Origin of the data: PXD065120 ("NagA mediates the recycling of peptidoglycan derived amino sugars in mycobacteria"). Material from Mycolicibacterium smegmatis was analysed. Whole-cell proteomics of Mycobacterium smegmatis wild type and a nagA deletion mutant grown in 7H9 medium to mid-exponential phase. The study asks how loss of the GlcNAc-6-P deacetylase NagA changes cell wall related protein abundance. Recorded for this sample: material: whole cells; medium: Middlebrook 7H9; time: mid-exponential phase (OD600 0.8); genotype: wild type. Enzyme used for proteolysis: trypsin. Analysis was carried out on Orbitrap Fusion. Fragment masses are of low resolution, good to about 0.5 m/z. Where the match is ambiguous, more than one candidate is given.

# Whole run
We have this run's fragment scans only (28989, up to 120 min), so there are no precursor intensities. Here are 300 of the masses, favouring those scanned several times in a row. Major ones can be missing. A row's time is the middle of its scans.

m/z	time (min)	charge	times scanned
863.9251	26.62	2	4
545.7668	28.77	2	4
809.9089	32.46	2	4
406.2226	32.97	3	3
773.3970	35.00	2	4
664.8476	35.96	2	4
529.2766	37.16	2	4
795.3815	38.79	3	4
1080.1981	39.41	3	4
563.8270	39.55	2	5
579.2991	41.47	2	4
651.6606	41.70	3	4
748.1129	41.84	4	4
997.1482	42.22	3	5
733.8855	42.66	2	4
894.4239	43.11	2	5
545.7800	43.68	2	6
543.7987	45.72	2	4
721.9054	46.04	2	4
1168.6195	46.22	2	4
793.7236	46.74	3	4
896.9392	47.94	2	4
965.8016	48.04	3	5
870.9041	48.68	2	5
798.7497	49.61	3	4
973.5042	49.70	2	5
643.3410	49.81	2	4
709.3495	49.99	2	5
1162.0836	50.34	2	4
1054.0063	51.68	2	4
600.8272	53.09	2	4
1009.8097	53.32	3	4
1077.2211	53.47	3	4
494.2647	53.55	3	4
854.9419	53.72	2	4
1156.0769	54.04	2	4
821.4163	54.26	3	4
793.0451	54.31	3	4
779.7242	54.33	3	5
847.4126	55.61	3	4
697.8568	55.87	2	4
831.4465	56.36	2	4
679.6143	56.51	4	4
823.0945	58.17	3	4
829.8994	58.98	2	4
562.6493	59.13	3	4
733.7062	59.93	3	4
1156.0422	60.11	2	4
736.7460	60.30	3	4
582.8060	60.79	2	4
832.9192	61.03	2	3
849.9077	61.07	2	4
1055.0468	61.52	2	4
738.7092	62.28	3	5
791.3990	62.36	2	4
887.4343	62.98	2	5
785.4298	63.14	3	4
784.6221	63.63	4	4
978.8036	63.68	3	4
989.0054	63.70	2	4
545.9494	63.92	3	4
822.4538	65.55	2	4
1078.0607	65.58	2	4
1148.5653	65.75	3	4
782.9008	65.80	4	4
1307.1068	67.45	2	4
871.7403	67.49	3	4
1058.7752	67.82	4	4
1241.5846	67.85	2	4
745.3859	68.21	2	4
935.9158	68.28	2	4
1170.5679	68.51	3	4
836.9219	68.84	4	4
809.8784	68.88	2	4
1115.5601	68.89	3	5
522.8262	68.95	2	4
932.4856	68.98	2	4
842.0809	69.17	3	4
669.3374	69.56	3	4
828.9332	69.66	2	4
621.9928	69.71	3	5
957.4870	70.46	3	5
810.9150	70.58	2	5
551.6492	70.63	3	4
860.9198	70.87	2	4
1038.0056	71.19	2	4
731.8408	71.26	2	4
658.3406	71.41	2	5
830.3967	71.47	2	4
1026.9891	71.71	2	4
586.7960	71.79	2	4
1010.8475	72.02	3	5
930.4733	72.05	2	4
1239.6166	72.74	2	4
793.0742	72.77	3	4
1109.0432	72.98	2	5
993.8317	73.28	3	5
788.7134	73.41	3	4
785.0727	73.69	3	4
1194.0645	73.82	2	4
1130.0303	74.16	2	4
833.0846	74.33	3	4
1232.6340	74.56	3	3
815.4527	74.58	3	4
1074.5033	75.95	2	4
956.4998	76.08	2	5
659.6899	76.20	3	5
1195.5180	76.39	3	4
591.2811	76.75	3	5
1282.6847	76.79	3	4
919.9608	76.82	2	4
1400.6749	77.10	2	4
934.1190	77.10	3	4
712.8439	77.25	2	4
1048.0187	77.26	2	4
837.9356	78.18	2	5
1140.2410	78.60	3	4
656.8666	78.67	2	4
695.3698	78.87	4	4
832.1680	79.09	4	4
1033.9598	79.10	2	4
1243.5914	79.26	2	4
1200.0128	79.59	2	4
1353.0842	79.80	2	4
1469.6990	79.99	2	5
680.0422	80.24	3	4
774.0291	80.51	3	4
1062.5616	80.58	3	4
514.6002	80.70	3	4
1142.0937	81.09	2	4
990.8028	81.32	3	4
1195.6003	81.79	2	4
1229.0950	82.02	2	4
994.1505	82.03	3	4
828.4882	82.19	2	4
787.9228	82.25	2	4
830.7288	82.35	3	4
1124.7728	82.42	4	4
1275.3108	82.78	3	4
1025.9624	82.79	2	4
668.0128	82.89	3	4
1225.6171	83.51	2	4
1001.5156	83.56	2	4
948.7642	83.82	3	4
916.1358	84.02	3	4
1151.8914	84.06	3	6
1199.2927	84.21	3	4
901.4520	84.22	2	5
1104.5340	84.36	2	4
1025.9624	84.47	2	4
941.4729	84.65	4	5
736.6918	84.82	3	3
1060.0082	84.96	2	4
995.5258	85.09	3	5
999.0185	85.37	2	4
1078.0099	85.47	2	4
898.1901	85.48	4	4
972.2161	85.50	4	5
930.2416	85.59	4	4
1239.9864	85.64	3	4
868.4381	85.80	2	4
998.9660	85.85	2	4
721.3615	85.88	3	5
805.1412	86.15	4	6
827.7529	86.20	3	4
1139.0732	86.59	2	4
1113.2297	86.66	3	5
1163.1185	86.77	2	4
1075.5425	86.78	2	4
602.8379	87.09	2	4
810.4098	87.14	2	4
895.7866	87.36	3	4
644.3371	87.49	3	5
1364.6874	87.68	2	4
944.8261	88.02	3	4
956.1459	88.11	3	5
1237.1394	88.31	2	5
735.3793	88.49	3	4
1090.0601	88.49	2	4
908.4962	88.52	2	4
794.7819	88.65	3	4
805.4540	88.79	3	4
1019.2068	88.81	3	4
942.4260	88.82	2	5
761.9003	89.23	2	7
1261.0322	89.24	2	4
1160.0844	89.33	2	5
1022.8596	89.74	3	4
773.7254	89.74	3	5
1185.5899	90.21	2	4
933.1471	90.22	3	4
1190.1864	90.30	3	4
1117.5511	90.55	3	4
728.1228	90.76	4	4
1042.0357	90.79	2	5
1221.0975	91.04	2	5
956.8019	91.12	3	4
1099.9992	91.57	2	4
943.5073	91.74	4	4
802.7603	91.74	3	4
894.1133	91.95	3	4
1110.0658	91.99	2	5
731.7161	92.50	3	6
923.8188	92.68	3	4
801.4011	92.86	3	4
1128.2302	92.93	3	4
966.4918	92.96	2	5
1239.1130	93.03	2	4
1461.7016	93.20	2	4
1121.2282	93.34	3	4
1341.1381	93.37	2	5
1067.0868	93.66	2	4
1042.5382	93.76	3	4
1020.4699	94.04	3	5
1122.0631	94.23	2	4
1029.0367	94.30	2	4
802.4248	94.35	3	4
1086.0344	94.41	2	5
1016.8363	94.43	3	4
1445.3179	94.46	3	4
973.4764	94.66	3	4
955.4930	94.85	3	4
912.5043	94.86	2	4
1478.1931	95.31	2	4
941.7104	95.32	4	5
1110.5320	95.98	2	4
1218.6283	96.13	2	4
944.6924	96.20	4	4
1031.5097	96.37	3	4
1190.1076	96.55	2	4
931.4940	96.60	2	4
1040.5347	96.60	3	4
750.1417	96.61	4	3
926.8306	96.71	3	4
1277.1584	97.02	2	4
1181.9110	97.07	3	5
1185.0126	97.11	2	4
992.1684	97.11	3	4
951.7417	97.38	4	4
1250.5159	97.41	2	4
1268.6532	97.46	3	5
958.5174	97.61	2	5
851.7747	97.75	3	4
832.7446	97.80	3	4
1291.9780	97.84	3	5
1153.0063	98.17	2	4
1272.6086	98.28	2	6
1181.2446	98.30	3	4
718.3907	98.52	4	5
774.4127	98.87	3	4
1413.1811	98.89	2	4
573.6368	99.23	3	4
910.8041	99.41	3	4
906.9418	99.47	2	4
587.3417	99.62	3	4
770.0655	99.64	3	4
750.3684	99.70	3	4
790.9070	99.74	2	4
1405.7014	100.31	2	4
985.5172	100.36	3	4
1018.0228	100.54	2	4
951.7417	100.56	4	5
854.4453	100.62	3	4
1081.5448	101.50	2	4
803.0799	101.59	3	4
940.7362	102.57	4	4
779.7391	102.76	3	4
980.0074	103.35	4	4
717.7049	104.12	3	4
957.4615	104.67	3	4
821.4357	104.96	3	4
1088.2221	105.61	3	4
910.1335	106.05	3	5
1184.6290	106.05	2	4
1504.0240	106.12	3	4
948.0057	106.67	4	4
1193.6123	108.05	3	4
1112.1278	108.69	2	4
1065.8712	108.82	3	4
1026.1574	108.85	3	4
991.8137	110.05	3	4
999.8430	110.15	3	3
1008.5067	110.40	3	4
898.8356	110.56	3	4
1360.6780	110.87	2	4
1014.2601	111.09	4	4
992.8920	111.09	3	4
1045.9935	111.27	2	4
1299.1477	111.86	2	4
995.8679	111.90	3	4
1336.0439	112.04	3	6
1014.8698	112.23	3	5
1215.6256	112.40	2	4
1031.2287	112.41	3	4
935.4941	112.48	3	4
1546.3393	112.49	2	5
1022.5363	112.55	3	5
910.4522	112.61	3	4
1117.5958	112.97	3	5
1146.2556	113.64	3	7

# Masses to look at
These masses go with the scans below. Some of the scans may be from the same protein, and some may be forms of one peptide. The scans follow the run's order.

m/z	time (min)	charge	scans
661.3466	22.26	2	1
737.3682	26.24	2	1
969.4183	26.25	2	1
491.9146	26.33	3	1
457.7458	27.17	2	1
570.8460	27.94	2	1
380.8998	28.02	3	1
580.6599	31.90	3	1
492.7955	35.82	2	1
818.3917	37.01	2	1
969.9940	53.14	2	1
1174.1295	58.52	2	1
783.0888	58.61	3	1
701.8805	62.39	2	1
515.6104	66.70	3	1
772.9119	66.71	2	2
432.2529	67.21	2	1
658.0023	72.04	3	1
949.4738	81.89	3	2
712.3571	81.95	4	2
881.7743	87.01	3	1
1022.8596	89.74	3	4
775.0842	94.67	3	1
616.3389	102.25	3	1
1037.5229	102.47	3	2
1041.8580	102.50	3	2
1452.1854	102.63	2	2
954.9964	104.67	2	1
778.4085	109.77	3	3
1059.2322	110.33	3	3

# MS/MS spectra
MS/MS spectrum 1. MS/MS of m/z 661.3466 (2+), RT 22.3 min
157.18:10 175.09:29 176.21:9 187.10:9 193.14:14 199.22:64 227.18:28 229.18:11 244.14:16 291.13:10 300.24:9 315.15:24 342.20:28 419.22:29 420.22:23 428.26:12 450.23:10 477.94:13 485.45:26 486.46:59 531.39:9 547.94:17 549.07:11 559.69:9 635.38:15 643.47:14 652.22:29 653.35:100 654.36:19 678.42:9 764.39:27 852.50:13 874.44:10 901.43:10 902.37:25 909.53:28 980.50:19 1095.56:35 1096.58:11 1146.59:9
Proposed sequence: LLDAGAQPAGHGSK
Assignment confidence: very high
Lower-ranked matches: n/a
Interpreted peaks: a2+ at 199.22, b2+ at 227.18, y3+ at 291.13, b3+ at 342.20, y4+ at 428.26, y7-H2O+ at 635.38, y7+ at 653.35, y7+ iso1 at 654.36, y8-NH3+ at 764.39, y9+ at 852.50, y10+ at 909.53, y11+ at 980.50, y12+ at 1095.56, y12+ iso1 at 1096.58

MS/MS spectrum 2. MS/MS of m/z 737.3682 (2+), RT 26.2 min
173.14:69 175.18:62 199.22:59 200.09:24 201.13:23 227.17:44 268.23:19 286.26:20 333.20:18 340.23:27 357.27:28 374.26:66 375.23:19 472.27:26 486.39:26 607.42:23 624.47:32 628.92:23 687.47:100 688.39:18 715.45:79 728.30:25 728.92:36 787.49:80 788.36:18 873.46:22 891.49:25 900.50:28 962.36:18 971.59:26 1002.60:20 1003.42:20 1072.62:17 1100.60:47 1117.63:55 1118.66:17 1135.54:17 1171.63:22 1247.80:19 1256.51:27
Proposed sequence: TVRDEADLAEAQR
Assignment confidence: very high
Lower-ranked matches: n/a
Interpreted peaks: a2+ at 173.14, y1+ at 175.18, y2-NH3+ at 286.26, b3-NH3+ at 340.23, b3+ at 357.27, y3+ at 374.26, y3+ iso1 at 375.23, b4+ at 472.27, y4-NH3+ or b9++ at 486.39, y6+ at 687.47, y6+ iso1 at 688.39, prec-H2O++ at 728.30, b7+ at 787.49, b7+ iso1 at 788.36, y8+ at 873.46, b8+ at 900.50, b9+ at 971.59, y9+ at 1002.60, a10+ at 1072.62, b10+ at 1100.60, y10+ at 1117.63, y10+ iso1 at 1118.66, b11+ at 1171.63

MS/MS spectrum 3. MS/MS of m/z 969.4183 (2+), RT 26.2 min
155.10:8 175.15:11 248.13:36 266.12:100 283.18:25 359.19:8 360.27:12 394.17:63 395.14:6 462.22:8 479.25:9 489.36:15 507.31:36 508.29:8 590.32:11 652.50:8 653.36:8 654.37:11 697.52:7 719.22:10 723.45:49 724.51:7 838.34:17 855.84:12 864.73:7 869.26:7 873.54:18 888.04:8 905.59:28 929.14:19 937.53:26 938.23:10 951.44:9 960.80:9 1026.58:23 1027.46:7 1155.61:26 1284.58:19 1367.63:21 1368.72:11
Proposed sequence: GAHQLM[+15.9949]EESTDAYEQGR
Assignment confidence: very high
Lower-ranked matches: n/a
Interpreted peaks: y1+ at 175.15, b3-H2O+ at 248.13, b3+ at 266.12, y3+ at 360.27, b4+ at 394.17, b4+ iso1 at 395.14, a5+ at 479.25, y4+ or b5-H2O+ at 489.36, b5+ at 507.31, b5+ iso1 at 508.29, y5+ at 652.50, b6+ at 654.37, y6+ at 723.45, y6+ iso1 at 724.51, y7+ at 838.34, y15++ at 905.59, prec-H2O++ at 960.80, y9+ at 1026.58, y9+ iso1 at 1027.46, y10+ at 1155.61, y11+ at 1284.58

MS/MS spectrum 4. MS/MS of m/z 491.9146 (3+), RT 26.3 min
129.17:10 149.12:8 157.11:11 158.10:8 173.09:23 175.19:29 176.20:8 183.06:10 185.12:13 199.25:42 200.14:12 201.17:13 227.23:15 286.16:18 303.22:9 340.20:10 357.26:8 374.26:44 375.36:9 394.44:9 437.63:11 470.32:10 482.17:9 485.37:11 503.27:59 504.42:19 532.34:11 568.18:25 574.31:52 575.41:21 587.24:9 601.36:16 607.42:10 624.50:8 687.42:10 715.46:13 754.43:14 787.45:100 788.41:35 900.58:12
The same neutral mass as scan 2, at another charge and at about the same time. The peaks in common include that scan's b7+, b8+, y1+, y3+ and y6+.
Proposed sequence: TVRDEADLAEAQR
Assignment confidence: very high
Lower-ranked matches: n/a
Interpreted peaks: y1-H2O+ at 157.11, a2+ at 173.09, y1+ at 175.19, b2+ at 201.17, y2-NH3+ at 286.16, y2+ at 303.22, b3-NH3+ at 340.20, y3+ at 374.26, y3+ iso1 at 375.36, b7++ at 394.44, y8++ at 437.63, y4+ at 503.27, y4+ iso1 at 504.42, y5+ at 574.31, y5+ iso1 at 575.41, b5+ at 601.36, y6+ at 687.42, b7+ at 787.45, b7+ iso1 at 788.41, b8+ at 900.58

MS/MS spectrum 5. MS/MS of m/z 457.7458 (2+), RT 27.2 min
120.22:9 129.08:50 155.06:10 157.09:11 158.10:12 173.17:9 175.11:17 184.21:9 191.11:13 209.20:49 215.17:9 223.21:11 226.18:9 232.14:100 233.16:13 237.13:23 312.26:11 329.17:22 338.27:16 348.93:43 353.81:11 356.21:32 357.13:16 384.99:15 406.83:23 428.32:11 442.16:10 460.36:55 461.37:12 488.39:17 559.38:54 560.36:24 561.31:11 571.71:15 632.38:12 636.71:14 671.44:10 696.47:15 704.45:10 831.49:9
Proposed sequence: FAHVLDGR
Assignment confidence: very high
Lower-ranked matches: n/a
Interpreted peaks: y1-H2O+ at 157.09, y1-NH3+ at 158.10, y1+ at 175.11, a2+ at 191.11, y2-NH3+ at 215.17, y2+ at 232.14, y3-H2O+ at 329.17, b3-H2O+ at 338.27, y6++ at 348.93, b3+ at 356.21, y4+ at 460.36, y4+ iso1 at 461.37, y5+ at 559.38, y5+ iso1 at 560.36, y6+ at 696.47

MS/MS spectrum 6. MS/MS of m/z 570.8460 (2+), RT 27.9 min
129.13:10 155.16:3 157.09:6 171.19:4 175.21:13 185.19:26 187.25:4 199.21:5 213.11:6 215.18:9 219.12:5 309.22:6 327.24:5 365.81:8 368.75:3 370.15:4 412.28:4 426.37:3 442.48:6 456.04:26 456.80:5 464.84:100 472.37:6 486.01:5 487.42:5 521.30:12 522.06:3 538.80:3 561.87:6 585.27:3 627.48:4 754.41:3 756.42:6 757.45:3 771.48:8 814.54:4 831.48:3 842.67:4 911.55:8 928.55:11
Proposed sequence: VLPTQITGRR
Assignment confidence: very high
Lower-ranked matches: n/a
Interpreted peaks: y1-H2O+ at 157.09, y1+ at 175.21, a2+ at 185.19, b2+ at 213.11, y6++ at 365.81, y3-H2O+ at 370.15, y8-H2O++ at 456.04, y8++ at 464.84, y4-NH3+ at 472.37, b5-H2O+ or y9++ at 521.30, prec-H2O++ at 561.87, y5-NH3+ at 585.27, y7-NH3+ at 814.54, y7+ at 831.48, y8-NH3+ at 911.55, y8+ at 928.55

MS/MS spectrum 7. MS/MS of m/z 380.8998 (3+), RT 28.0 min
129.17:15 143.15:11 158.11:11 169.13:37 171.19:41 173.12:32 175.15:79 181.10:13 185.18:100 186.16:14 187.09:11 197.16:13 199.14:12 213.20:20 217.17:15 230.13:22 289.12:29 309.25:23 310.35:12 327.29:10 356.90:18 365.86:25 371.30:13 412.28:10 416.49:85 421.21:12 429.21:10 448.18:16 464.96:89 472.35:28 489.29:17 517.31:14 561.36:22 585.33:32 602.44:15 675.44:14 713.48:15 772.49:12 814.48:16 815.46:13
The same neutral mass as scan 6, in a different charge state and at about the same time. Recurring here: scan 6's b2+, y1+, y6++ and y8++.
Proposed sequence: VLPTQITGRR
Assignment confidence: very high
Lower-ranked matches: n/a
Interpreted peaks: y1-NH3+ at 158.11, y1+ at 175.15, a2+ at 185.18, b2+ at 213.20, y6++ at 365.86, y3-NH3+ at 371.30, y7++ at 416.49, y8++ at 464.96, y4-NH3+ at 472.35, y4+ at 489.29, y5+ at 602.44

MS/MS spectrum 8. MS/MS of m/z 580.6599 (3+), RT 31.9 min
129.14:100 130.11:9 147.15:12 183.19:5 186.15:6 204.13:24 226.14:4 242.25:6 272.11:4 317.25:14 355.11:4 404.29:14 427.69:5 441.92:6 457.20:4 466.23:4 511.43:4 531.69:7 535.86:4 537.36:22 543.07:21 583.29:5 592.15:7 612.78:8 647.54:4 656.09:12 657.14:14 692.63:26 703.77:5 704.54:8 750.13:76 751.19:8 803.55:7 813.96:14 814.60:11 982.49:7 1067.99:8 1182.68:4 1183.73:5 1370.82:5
Proposed sequence: IKDAEGVRPEQISLGK
Assignment confidence: very high
Lower-ranked matches: n/a
Interpreted peaks: y1-H2O+ at 129.14, y1+ at 147.15, y2-H2O+ at 186.15, y2+ at 204.13, b2+ at 242.25, y3+ at 317.25, y4+ at 404.29, y15-H2O+++ or y15-NH3+++ at 537.36, y15+++ at 543.07, y11-H2O++ at 583.29, y12++ at 657.14, y13++ at 692.63, y14++ at 750.13, y15++ at 813.96, y11+ at 1183.73

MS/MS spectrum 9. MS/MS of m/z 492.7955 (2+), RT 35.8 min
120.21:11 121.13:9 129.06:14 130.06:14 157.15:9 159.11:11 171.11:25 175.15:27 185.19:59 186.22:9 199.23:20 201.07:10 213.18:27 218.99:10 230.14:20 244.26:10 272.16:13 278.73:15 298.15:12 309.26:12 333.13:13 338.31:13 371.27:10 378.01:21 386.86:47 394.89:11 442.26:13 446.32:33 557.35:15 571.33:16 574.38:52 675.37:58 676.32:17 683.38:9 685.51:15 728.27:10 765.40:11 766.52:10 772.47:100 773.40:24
Compared with scan 6, the neutral mass is about 156.10 Da lighter. The peaks in common include that scan's b2+ and y1+. Moved by the same mass, divided by the ion's charge: that scan's y7+ to 675.37 (y6+ here), y8+ to 772.47 (y7+ here), y8++ to 386.86 (y7++ here).
Proposed sequence: VLPTQITGR
Assignment confidence: very high
Lower-ranked matches: n/a
Interpreted peaks: y1-H2O+ at 157.15, y1+ at 175.15, a2+ at 185.19, b2+ at 213.18, y3+ at 333.13, y6++ at 338.31, y7++ at 386.86, y4+ at 446.32, y5-NH3+ at 557.35, y5+ at 574.38, y6+ at 675.37, y6+ iso1 at 676.32, y7+ at 772.47, y7+ iso1 at 773.40

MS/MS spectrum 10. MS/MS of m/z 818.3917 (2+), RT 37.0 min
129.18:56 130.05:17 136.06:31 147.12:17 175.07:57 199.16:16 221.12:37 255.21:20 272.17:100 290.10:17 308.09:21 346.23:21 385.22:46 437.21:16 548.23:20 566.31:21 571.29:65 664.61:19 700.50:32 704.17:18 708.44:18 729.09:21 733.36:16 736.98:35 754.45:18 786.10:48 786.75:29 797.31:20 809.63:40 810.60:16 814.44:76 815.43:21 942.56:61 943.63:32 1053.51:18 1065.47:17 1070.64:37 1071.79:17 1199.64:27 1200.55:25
Proposed sequence: YGSEEQKNEWLPR
Assignment confidence: very high
Lower-ranked matches: n/a
Interpreted peaks: y1+ at 175.07, b2+ at 221.12, y2-NH3+ at 255.21, y2+ at 272.17, b3-H2O+ at 290.10, b3+ at 308.09, y3+ at 385.22, b4+ at 437.21, b5-H2O+ at 548.23, b5+ at 566.31, y4+ at 571.29, y5+ at 700.50, y11++ at 708.44, y12++ at 736.98, prec-H2O++ at 809.63, y6+ at 814.44, y6+ iso1 at 815.43, y7+ at 942.56, y7+ iso1 at 943.63, y8-NH3+ at 1053.51, b9+ at 1065.47, y8+ at 1070.64, y8+ iso1 at 1071.79, y9+ at 1199.64, y9+ iso1 at 1200.55

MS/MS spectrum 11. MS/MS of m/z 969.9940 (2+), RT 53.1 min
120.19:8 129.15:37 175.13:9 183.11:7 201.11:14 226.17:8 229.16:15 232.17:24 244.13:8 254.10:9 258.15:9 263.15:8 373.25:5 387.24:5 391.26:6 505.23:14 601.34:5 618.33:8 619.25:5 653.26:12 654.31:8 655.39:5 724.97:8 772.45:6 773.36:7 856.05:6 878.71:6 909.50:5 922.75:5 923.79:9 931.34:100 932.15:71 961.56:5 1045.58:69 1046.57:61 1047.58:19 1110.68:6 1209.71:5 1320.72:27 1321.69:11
Proposed sequence: EVFDKPLSNYQLTQEK
Assignment confidence: high
Lower-ranked matches: n/a
Interpreted peaks: imm F at 120.19, y1-H2O+ at 129.15, a2+ at 201.11, b2+ at 229.16, y2-H2O+ at 258.15, y3-NH3+ at 387.24, y4+ at 505.23, y5+ at 618.33, y12++ at 724.97, y13-H2O++ at 773.36, y14++ at 856.05, y7+ at 909.50, y9+ at 1110.68, y11+ at 1320.72, b11+ at 1321.69

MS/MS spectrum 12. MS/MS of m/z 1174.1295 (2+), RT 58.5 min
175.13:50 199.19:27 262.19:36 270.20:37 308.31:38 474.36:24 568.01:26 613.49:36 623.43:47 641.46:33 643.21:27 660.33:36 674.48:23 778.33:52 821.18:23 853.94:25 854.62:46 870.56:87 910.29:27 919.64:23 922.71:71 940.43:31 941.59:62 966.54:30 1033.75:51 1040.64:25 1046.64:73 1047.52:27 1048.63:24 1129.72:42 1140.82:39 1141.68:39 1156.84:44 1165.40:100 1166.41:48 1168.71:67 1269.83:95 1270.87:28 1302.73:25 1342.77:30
Proposed sequence: VVAFSHHSNVTGAVAPVAELVSR
Assignment confidence: very high
Lower-ranked matches: n/a
Interpreted peaks: y1+ at 175.13, b2+ at 199.19, y2+ at 262.19, b3+ at 270.20, y4+ at 474.36, b6-H2O+ at 623.43, b6+ at 641.46, y6+ at 674.48, b7+ at 778.33, y17++ at 853.94, y8+ at 870.56, y18++ at 922.71, y9+ at 941.59, y10+ at 1040.64, prec-H2O++ at 1165.40, y12+ at 1168.71, y13+ at 1269.83, y13+ iso1 at 1270.87

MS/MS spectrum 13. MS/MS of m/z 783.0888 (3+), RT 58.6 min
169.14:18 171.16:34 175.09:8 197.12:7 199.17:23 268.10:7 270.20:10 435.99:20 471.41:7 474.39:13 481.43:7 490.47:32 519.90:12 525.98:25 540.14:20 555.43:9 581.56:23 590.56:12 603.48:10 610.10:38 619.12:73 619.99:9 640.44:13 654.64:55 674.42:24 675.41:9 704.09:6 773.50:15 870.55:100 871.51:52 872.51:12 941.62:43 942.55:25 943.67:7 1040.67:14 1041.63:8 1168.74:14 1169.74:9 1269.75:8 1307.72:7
The same neutral mass as scan 12, in a different charge state and at about the same time. The peaks in common include scan 12's y1+, y4+, y6+, y8+, y9+, y10+, y12+ and y13+.
Proposed sequence: VVAFSHHSNVTGAVAPVAELVSR
Assignment confidence: very high
Lower-ranked matches: n/a
Interpreted peaks: a2+ at 171.16, y1+ at 175.09, b2+ at 199.17, b3+ at 270.20, y8++ at 435.99, y9++ at 471.41, y4+ at 474.39, b9-H2O++ at 481.43, b9++ at 490.47, b16+++ at 525.98, b10++ at 540.14, b11-H2O++ at 581.56, b11++ at 590.56, y5+ at 603.48, b12-H2O++ at 610.10, b12++ at 619.12, b13++ at 654.64, y6+ at 674.42, y6+ iso1 at 675.41, b14++ at 704.09, y7+ at 773.50, y8+ at 870.55, y8+ iso1 at 871.51, y9+ at 941.62, y9+ iso1 at 942.55, y10+ at 1040.67, y10+ iso1 at 1041.63, y12+ at 1168.74, y12+ iso1 at 1169.74, y13+ at 1269.75, b13+ at 1307.72

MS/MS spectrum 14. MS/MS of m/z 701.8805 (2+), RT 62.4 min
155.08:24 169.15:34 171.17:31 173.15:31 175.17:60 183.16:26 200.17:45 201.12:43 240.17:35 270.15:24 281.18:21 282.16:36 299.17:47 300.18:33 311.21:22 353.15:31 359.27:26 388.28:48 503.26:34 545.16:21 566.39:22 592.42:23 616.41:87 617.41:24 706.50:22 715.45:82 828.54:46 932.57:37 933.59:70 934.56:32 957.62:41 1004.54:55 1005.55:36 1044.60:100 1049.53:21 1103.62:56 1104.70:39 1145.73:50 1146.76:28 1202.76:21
Proposed sequence: ASVTSELVLDNVR
Assignment confidence: very high
Lower-ranked matches: n/a
Interpreted peaks: y1+ at 175.17, b3-H2O+ at 240.17, b4+ at 359.27, y3+ at 388.28, y4+ at 503.26, y5+ at 616.41, y5+ iso1 at 617.41, y6+ at 715.45, y7+ at 828.54, y8+ at 957.62, y9+ at 1044.60, y10+ at 1145.73, y10+ iso1 at 1146.76

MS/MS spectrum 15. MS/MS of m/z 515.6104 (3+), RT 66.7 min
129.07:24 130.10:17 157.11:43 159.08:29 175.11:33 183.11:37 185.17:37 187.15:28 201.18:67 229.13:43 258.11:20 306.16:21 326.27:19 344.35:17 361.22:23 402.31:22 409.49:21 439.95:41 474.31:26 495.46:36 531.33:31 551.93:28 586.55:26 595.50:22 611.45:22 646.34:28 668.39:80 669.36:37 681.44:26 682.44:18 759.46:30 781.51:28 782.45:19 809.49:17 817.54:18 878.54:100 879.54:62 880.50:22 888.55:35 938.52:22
Proposed sequence: IDLDSLELDERVK
Assignment confidence: very high
Lower-ranked matches: n/a
Interpreted peaks: y1-H2O+ at 129.07, a2+ at 201.18, b2+ at 229.13, y3+ at 402.31, y11+++ at 439.95, y4+ at 531.33, y5+ at 646.34, y6+ at 759.46, y7+ at 888.55

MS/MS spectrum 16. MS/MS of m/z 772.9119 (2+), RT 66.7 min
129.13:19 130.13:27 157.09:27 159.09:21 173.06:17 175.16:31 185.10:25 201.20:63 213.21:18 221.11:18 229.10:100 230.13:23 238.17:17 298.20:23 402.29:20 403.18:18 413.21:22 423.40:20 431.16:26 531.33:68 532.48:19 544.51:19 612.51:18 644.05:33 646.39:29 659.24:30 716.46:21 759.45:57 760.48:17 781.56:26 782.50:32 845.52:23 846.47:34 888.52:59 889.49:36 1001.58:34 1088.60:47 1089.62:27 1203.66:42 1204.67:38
The same neutral mass as scan 15, at another charge and at about the same time. Shared peaks include scan 15's b2+, y3+, y4+, y5+, y6+ and y7+.
Proposed sequence: IDLDSLELDERVK
Assignment confidence: very high
Lower-ranked matches: n/a
Interpreted peaks: y1-H2O+ at 129.13, y1-NH3+ at 130.13, a2+ at 201.20, b2+ at 229.10, y3+ at 402.29, y4+ at 531.33, y4+ iso1 at 532.48, y5+ at 646.39, y11++ at 659.24, y12++ at 716.46, y6+ at 759.45, y6+ iso1 at 760.48, y7+ at 888.52, y7+ iso1 at 889.49, y8+ at 1001.58, y9+ at 1088.60, y9+ iso1 at 1089.62, y10+ at 1203.66, y10+ iso1 at 1204.67

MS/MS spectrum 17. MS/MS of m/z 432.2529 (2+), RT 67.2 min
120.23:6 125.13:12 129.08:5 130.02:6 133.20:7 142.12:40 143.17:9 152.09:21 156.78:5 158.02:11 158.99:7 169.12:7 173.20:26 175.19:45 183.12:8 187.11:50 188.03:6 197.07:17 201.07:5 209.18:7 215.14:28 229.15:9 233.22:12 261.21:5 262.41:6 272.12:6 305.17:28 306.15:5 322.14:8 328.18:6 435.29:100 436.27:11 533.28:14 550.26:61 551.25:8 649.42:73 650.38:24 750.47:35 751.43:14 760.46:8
Proposed sequence: ITVDLFR
Assignment confidence: moderate
Lower-ranked matches: LTVDLFR - very low
The sequence fits with Ile and with Leu.
Interpreted peaks for the leading candidate: imm F at 120.23, y1-NH3+ at 158.02, y1+ at 175.19, a2+ at 187.11, b2-H2O+ at 197.07, b2+ at 215.14, y2-NH3+ at 305.17, y2+ at 322.14, y3+ at 435.29, y3+ iso1 at 436.27, y4-NH3+ at 533.28, y4+ at 550.26, y4+ iso1 at 551.25, y5+ at 649.42, y5+ iso1 at 650.38, y6+ at 750.47, y6+ iso1 at 751.43

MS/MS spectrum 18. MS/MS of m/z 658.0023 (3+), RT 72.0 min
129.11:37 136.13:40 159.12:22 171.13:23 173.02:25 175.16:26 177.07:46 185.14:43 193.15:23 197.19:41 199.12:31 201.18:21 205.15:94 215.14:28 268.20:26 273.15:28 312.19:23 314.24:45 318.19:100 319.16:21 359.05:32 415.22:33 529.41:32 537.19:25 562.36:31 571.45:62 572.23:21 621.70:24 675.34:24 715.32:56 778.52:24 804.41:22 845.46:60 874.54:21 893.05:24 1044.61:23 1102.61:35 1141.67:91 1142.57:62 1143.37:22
Proposed sequence: GFLVPTDTPGFTANEIHR
Assignment confidence: high
Lower-ranked matches: n/a
Interpreted peaks: y1+ at 175.16, a2+ at 177.07, b2+ at 205.15, y2+ at 312.19, b3+ at 318.19, y11+++ at 415.22, y4-NH3+ at 537.19, y10++ at 571.45, y11++ at 621.70, y14++ at 778.52, y9+ at 1044.61, y10+ at 1141.67, y10+ iso1 at 1142.57

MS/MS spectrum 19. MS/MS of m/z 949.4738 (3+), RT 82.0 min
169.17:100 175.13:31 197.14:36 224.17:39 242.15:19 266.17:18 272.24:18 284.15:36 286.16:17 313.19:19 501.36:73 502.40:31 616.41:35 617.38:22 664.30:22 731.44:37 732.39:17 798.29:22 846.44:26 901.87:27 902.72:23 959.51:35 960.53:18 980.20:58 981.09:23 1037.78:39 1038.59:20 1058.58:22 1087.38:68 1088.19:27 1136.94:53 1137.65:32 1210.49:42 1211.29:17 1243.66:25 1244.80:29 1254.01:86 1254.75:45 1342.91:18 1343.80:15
Proposed sequence: GSPVSFVVDGVHAHDVGQVLDDDGVAVR
Assignment confidence: very high
Lower-ranked matches: n/a
Interpreted peaks: y1+ at 175.13, b3-H2O+ at 224.17, b3+ at 242.15, a4+ at 313.19, y5+ at 501.36, y5+ iso1 at 502.40, y6+ at 616.41, y7+ at 731.44, y7+ iso1 at 732.39, y15++ at 798.29, y8+ at 846.44, y17++ or y26+++ at 901.87, y9+ at 959.51, y9+ iso1 at 960.53, y19++ at 980.20, y20++ at 1037.78, y10+ at 1058.58, y21++ at 1087.38, y22++ at 1136.94, y23++ at 1210.49, y12+ at 1243.66, y24-H2O++ at 1244.80, y24++ at 1254.01, y26-H2O++ or y13+ at 1342.91

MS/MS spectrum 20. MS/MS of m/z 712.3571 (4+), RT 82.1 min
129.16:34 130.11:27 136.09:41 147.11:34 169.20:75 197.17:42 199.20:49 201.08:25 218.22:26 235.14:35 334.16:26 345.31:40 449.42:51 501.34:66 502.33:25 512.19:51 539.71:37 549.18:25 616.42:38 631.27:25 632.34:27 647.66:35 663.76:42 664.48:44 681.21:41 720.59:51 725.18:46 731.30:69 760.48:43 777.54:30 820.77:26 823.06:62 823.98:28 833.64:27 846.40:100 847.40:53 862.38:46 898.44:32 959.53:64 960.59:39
Same neutral mass as scan 19, at another charge and at about the same time. The peaks in common include scan 19's y5+, y6+, y7+, y8+ and y9+.
Proposed sequence: GSPVSFVVDGVHAHDVGQVLDDDGVAVR
Assignment confidence: high
Lower-ranked matches: n/a
Interpreted peaks: y3+ at 345.31, y5+ at 501.34, y5+ iso1 at 502.33, y6+ at 616.42, y21+++ at 725.18, y7+ at 731.30, y16++ at 833.64, y8+ at 846.40, y8+ iso1 at 847.40, y9+ at 959.53, y9+ iso1 at 960.59

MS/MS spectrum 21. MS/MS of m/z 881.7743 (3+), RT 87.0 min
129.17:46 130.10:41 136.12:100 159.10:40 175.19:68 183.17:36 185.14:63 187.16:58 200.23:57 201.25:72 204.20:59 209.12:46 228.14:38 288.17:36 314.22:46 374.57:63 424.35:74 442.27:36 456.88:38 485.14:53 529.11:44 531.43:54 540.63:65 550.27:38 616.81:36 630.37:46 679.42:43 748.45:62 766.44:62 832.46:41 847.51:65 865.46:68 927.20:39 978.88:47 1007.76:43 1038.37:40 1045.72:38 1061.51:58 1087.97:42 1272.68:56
Proposed sequence: HANNLESVLTYEGTSEMHLLSIGK
Assignment confidence: high
Lower-ranked matches: n/a
Interpreted peaks: y1-H2O+ at 129.17, imm Y at 136.12, y2+ at 204.20, b2+ at 209.12, b10++ at 540.63, b5+ at 550.27, y6+ at 630.37, b6+ at 679.42, b7+ at 766.44, b8+ at 865.46, b18++ at 1007.76, y12+ at 1272.68

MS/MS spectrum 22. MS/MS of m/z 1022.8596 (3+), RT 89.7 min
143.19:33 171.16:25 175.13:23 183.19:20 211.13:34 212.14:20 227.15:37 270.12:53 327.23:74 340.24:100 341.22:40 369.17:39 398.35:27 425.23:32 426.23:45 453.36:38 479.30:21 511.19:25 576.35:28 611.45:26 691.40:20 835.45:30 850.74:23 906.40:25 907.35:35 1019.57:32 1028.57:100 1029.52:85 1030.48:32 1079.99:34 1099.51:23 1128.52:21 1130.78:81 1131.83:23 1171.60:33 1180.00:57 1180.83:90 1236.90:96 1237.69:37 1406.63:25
Proposed sequence: AVGPGDVIVTTEVEHHANLVPWQELAER
Assignment confidence: low
Lower-ranked matches: n/a
Interpreted peaks: a2+ at 143.19, b2+ at 171.16, y1+ at 175.13, b6-H2O+ at 479.30, b8-H2O+ at 691.40, y14++ at 850.74, y15-NH3++ or y15-H2O++ at 906.40, y8+ at 1028.57, y18++ at 1079.99, y20++ at 1180.00

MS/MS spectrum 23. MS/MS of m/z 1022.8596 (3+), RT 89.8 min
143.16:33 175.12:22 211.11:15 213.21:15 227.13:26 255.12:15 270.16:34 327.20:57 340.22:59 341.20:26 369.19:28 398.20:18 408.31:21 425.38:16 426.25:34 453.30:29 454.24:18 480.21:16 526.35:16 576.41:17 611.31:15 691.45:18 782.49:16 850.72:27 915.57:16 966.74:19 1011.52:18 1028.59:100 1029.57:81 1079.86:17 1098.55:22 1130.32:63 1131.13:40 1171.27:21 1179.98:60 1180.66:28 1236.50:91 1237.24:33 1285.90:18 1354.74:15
Proposed sequence: AVGPGDVIVTTEVEHHANLVPWQELAER
Assignment confidence: high
Lower-ranked matches: n/a
Interpreted peaks: a2+ at 143.16, y1+ at 175.12, b8-H2O+ at 691.45, y14++ at 850.72, y8+ at 1028.59, y8+ iso1 at 1029.57, y18++ at 1079.86, y19++ at 1130.32, y20++ at 1179.98, y21++ at 1236.50, y22++ at 1285.90, y11+ at 1354.74

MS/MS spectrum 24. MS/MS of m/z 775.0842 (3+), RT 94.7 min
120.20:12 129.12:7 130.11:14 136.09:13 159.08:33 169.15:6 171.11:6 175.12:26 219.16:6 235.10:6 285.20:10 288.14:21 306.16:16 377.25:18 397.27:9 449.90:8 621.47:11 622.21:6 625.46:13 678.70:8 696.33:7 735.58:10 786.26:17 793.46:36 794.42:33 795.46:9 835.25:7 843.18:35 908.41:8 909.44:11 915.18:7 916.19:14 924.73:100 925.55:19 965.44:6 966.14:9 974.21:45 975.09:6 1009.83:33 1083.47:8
Proposed sequence: ASFAVYNTLDEVDRLVAGVKR
Assignment confidence: very high
Lower-ranked matches: n/a
Interpreted peaks: imm F at 120.20, imm Y at 136.09, b2+ at 159.08, y1+ at 175.12, y2-H2O+ at 285.20, b3-H2O+ at 288.14, b3+ at 306.16, b4+ at 377.25, y8++ at 449.90, y11++ at 621.47, y12++ at 678.70, y13++ at 735.58, y14++ at 786.26, y15++ at 843.18, y16++ at 924.73, y17++ at 974.21, y18++ at 1009.83, y19++ at 1083.47

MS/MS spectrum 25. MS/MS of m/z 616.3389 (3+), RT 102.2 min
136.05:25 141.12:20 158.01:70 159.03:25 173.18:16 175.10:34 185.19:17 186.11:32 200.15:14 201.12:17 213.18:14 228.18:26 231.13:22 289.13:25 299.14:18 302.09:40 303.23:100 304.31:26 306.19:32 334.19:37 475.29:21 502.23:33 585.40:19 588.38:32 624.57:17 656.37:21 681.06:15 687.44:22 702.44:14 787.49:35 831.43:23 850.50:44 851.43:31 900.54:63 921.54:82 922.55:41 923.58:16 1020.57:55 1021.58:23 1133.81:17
Proposed sequence: NATEAINLVAYVLGDKR
Assignment confidence: very high
Lower-ranked matches: n/a
Interpreted peaks: imm Y at 136.05, a2+ at 158.01, y1+ at 175.10, b2+ at 186.11, y2+ at 303.23, y4+ at 475.29, y5+ at 588.38, y11++ at 624.57, y12++ at 681.06, y6+ at 687.44, y15++ at 831.43, y7+ at 850.50, y7+ iso1 at 851.43, y8+ at 921.54, y8+ iso1 at 922.55, y9+ at 1020.57, y9+ iso1 at 1021.58, y10+ at 1133.81

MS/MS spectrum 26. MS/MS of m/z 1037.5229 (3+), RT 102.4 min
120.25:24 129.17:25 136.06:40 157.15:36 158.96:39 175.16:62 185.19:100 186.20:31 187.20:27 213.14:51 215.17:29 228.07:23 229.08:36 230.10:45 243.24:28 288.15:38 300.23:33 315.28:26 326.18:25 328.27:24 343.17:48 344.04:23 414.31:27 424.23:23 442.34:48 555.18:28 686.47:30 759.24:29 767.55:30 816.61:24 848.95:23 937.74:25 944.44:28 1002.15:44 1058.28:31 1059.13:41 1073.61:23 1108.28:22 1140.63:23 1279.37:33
Proposed sequence: LVSAAINNNVLFEADDHDVEQGWSVIVR
Assignment confidence: high
Lower-ranked matches: n/a
Interpreted peaks: imm F at 120.25, y1-H2O+ at 157.15, imm W at 158.96, y1+ at 175.16, a2+ at 185.19, b2+ at 213.14, b3+ at 300.23, a5+ at 414.31, b5-H2O+ at 424.23, b5+ at 442.34, y6+ at 759.24, y7+ at 816.61, y25+++ at 937.74, y8+ at 944.44, y18++ at 1058.28, y9+ at 1073.61

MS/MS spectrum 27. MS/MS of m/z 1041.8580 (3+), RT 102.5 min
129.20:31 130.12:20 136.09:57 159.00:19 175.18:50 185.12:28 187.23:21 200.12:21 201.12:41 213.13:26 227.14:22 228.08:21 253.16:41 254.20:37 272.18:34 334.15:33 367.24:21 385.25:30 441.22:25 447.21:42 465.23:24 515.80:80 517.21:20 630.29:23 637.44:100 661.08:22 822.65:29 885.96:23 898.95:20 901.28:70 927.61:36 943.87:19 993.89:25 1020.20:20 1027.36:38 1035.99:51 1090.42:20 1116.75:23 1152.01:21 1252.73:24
Proposed sequence: STYAPLELFDTDRLLDQDERDIAATVR
Assignment confidence: high
Lower-ranked matches: n/a
Interpreted peaks: imm Y at 136.09, y1+ at 175.18, b3-H2O+ at 334.15, y9++ at 515.80, y5+ at 517.21, y6+ at 630.29, y11++ at 637.44, y15++ at 885.96, y8+ or y23+++ at 901.28, y16++ at 943.87, y17++ at 993.89, prec-H2O+++ at 1035.99

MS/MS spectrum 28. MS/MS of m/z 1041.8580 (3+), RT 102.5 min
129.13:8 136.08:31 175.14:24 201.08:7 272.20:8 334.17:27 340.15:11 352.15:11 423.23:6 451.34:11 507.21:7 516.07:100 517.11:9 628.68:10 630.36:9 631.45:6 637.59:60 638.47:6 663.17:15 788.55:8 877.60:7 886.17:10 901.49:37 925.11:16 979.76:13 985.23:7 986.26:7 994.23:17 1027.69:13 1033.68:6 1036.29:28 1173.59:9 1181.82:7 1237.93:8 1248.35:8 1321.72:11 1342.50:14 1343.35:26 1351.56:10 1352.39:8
Same precursor as scan 27 and at about the same time. Recurring here: that scan's y1+, y6+, y9++, y11++, y15++ and y17++.
Proposed sequence: STYAPLELFDTDRLLDQDERDIAATVR
Assignment confidence: high
Lower-ranked matches: n/a
Interpreted peaks: imm Y at 136.08, y1+ at 175.14, b3-H2O+ at 334.17, b3+ at 352.15, b4+ at 423.23, y8++ at 451.34, y9++ at 516.07, y6+ at 630.36, y11++ at 637.59, y17+++ at 663.17, y15++ at 886.17, y8+ at 901.49, y24+++ at 925.11, y17++ at 994.23, y20++ at 1181.82, y23++ at 1351.56

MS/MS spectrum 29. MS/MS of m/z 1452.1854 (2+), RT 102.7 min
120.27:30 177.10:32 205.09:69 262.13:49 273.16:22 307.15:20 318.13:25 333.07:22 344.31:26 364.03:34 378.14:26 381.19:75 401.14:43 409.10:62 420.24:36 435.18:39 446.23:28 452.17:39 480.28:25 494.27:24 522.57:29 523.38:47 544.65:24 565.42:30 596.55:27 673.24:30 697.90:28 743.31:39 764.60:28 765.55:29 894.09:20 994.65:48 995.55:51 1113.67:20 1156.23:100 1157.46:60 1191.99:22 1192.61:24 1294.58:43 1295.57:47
Proposed sequence: GFGFIAPEDGSADVFVHYTEIQGSGFR
Assignment confidence: high
Lower-ranked matches: n/a
Interpreted peaks: imm F at 120.27, a2+ at 177.10, b2+ at 205.09, b3+ at 262.13, a4+ at 381.19, b4+ at 409.10, a5+ at 494.27, b5+ at 522.57, y5+ at 523.38, a6+ at 565.42, y7+ at 764.60, y9+ at 994.65, y21++ at 1156.23, y22++ at 1191.99, y11+ at 1294.58

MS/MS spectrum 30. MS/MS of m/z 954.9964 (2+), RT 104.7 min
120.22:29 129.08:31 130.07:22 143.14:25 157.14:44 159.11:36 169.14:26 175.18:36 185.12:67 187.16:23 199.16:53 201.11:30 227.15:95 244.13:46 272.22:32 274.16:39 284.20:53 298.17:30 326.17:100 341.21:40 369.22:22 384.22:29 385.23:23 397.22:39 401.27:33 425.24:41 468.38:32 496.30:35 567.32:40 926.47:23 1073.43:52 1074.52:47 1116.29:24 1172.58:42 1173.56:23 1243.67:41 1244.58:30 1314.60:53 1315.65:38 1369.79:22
Proposed sequence: VAPEVVAAVFYNFTPER
Assignment confidence: very high
Lower-ranked matches: n/a
Interpreted peaks: imm F at 120.22, a2+ at 143.14, y1-H2O+ at 157.14, y1+ at 175.18, a4+ at 369.22, y3-NH3+ at 384.22, b4+ at 397.22, y3+ at 401.27, b5+ at 496.30, a6+ at 567.32, y7+ at 926.47, y8+ at 1073.43, y9+ at 1172.58, y9+ iso1 at 1173.56, y10+ at 1243.67, y10+ iso1 at 1244.58, y11+ at 1314.60, y11+ iso1 at 1315.65

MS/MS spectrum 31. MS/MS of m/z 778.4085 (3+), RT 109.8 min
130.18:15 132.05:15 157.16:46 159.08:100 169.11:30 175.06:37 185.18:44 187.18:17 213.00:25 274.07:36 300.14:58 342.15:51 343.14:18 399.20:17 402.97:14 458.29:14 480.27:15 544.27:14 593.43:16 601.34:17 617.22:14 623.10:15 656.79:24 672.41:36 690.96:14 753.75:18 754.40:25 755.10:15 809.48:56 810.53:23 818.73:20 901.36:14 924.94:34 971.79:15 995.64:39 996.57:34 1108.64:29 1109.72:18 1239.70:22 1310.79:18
Proposed sequence: ALDWPDEPVAMLWHAVTLLR
Assignment confidence: very high
Lower-ranked matches: n/a
Interpreted peaks: a2+ at 157.16, imm W at 159.08, y1+ at 175.06, b2+ at 185.18, b3+ at 300.14, a4+ at 458.29, y5+ at 601.34, y6+ at 672.41, y13++ or b13-H2O++ at 753.75, y19+++ at 755.10, y7+ at 809.48, y7+ iso1 at 810.53, y14++ at 818.73, y16++ at 924.94, y8+ at 995.64, y9+ at 1108.64, y9+ iso1 at 1109.72, y10+ at 1239.70, y11+ at 1310.79

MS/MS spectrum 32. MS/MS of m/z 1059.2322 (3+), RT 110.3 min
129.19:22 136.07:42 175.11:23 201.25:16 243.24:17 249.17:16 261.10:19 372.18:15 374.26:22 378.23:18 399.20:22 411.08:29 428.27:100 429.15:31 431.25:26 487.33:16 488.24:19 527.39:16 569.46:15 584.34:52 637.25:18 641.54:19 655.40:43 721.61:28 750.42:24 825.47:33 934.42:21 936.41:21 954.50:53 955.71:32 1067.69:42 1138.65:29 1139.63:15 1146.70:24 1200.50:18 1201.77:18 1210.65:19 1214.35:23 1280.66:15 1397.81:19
Proposed sequence: YLTALGMPAVEAHEAELVAAALEGLAGVPGVR
Assignment confidence: high
Lower-ranked matches: n/a
Interpreted peaks: imm Y at 136.07, y1+ at 175.11, a2+ at 249.17, b3+ at 378.23, y4+ at 428.27, y4+ iso1 at 429.15, b4-H2O+ at 431.25, y5+ at 527.39, y6+ at 584.34, y7+ at 655.40, b7+ at 750.42, y9+ at 825.47, y10+ at 954.50, y11+ at 1067.69, y12+ at 1138.65, y12+ iso1 at 1139.63, b11+ at 1146.70, y14+ at 1280.66

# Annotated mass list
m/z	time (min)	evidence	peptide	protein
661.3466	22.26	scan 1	LLDAGAQPAGHGSK	Adenylate cyclase, putative (A0R091)
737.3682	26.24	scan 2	TVRDEADLAEAQR	Pyridoxamine 5'-phosphate oxidase-related, FMN-binding protein (I7GF07)
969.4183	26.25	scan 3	GAHQLM[+15.9949]EESTDAYEQGR	csd
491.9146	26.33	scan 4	TVRDEADLAEAQR	Pyridoxamine 5'-phosphate oxidase-related, FMN-binding protein (I7GF07)
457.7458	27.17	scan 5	FAHVLDGR	Uncharacterized protein (I7G066)
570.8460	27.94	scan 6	VLPTQITGRR	Pyridoxamine 5'-phosphate oxidase-related, FMN-binding protein (I7GF07)
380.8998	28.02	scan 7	VLPTQITGRR	Pyridoxamine 5'-phosphate oxidase-related, FMN-binding protein (I7GF07)
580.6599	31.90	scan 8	IKDAEGVRPEQISLGK	Acyl CoA dehydrogenase (I7GBF0)
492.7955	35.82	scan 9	VLPTQITGR	Pyridoxamine 5'-phosphate oxidase-related, FMN-binding protein (I7GF07)
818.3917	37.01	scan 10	YGSEEQKNEWLPR	Acyl CoA dehydrogenase (I7GBF0)
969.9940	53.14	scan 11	EVFDKPLSNYQLTQEK	Acyl CoA dehydrogenase (I7GBF0)
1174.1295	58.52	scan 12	VVAFSHHSNVTGAVAPVAELVSR	csd
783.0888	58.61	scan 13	VVAFSHHSNVTGAVAPVAELVSR	csd
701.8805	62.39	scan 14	ASVTSELVLDNVR	Acyl CoA dehydrogenase (I7GBF0)
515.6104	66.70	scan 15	IDLDSLELDERVK	csd
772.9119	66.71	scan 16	IDLDSLELDERVK	csd
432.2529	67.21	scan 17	ITVDLFR (I or L uncertain)	Uncharacterized protein (I7G066)
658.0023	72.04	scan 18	GFLVPTDTPGFTANEIHR	Acyl CoA dehydrogenase (I7GBF0)
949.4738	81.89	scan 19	GSPVSFVVDGVHAHDVGQVLDDDGVAVR	csd
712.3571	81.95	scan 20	GSPVSFVVDGVHAHDVGQVLDDDGVAVR	csd
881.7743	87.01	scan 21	HANNLESVLTYEGTSEMHLLSIGK	Acyl CoA dehydrogenase (I7GBF0)
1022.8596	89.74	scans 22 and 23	AVGPGDVIVTTEVEHHANLVPWQELAER	csd
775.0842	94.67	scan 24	ASFAVYNTLDEVDRLVAGVKR	csd
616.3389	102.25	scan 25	NATEAINLVAYVLGDKR	csd
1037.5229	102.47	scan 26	LVSAAINNNVLFEADDHDVEQGWSVIVR	Pyridoxamine 5'-phosphate oxidase-related, FMN-binding protein (I7GF07)
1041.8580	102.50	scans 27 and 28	STYAPLELFDTDRLLDQDERDIAATVR	Acyl CoA dehydrogenase (I7GBF0)
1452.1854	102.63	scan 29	GFGFIAPEDGSADVFVHYTEIQGSGFR	cspA
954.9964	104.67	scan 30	VAPEVVAAVFYNFTPER	SalK (A0QXC6)
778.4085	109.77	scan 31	ALDWPDEPVAMLWHAVTLLR	SalK (A0QXC6)
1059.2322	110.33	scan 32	YLTALGMPAVEAHEAELVAAALEGLAGVPGVR	csd

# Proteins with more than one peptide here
- Scans 2, 4, 6, 7, 9 and 26: 4 peptides of Pyridoxamine 5'-phosphate oxidase-related, FMN-binding protein (MSMEI_5105, I7GF07). These scans cover residues 65-92, 97-109 and 126-135 of its 147 residues.
- Scans 3, 12, 13, 15, 16, 19, 20, 23, 24, 25 and 32: 8 peptides of Cysteine desulfurase (csd, I7FDC2). These scans cover residues 62-78, 97-113, 117-144, 160-195, 298-329, 340-367 and 388-408 of its 414 residues. Scan 22 may belong here too.
- Scans 5 and 17: 2 peptides of Uncharacterized protein (MSMEI_2439, I7G066). These scans cover residues 13-19 and 390-397 of its 407 residues.
- Scans 8, 10, 11, 14, 18, 21, 27 and 28: 7 peptides of Acyl CoA dehydrogenase (MSMEI_6506, I7GBF0). These scans cover residues 10-36, 119-131, 196-213, 219-231, 281-296, 317-332 and 364-387 of its 397 residues.
- Scans 30 and 31: 2 peptides of SalK (MSMEG_3253, A0QXC6). These scans cover residues 55-71 and 138-157 of its 295 residues.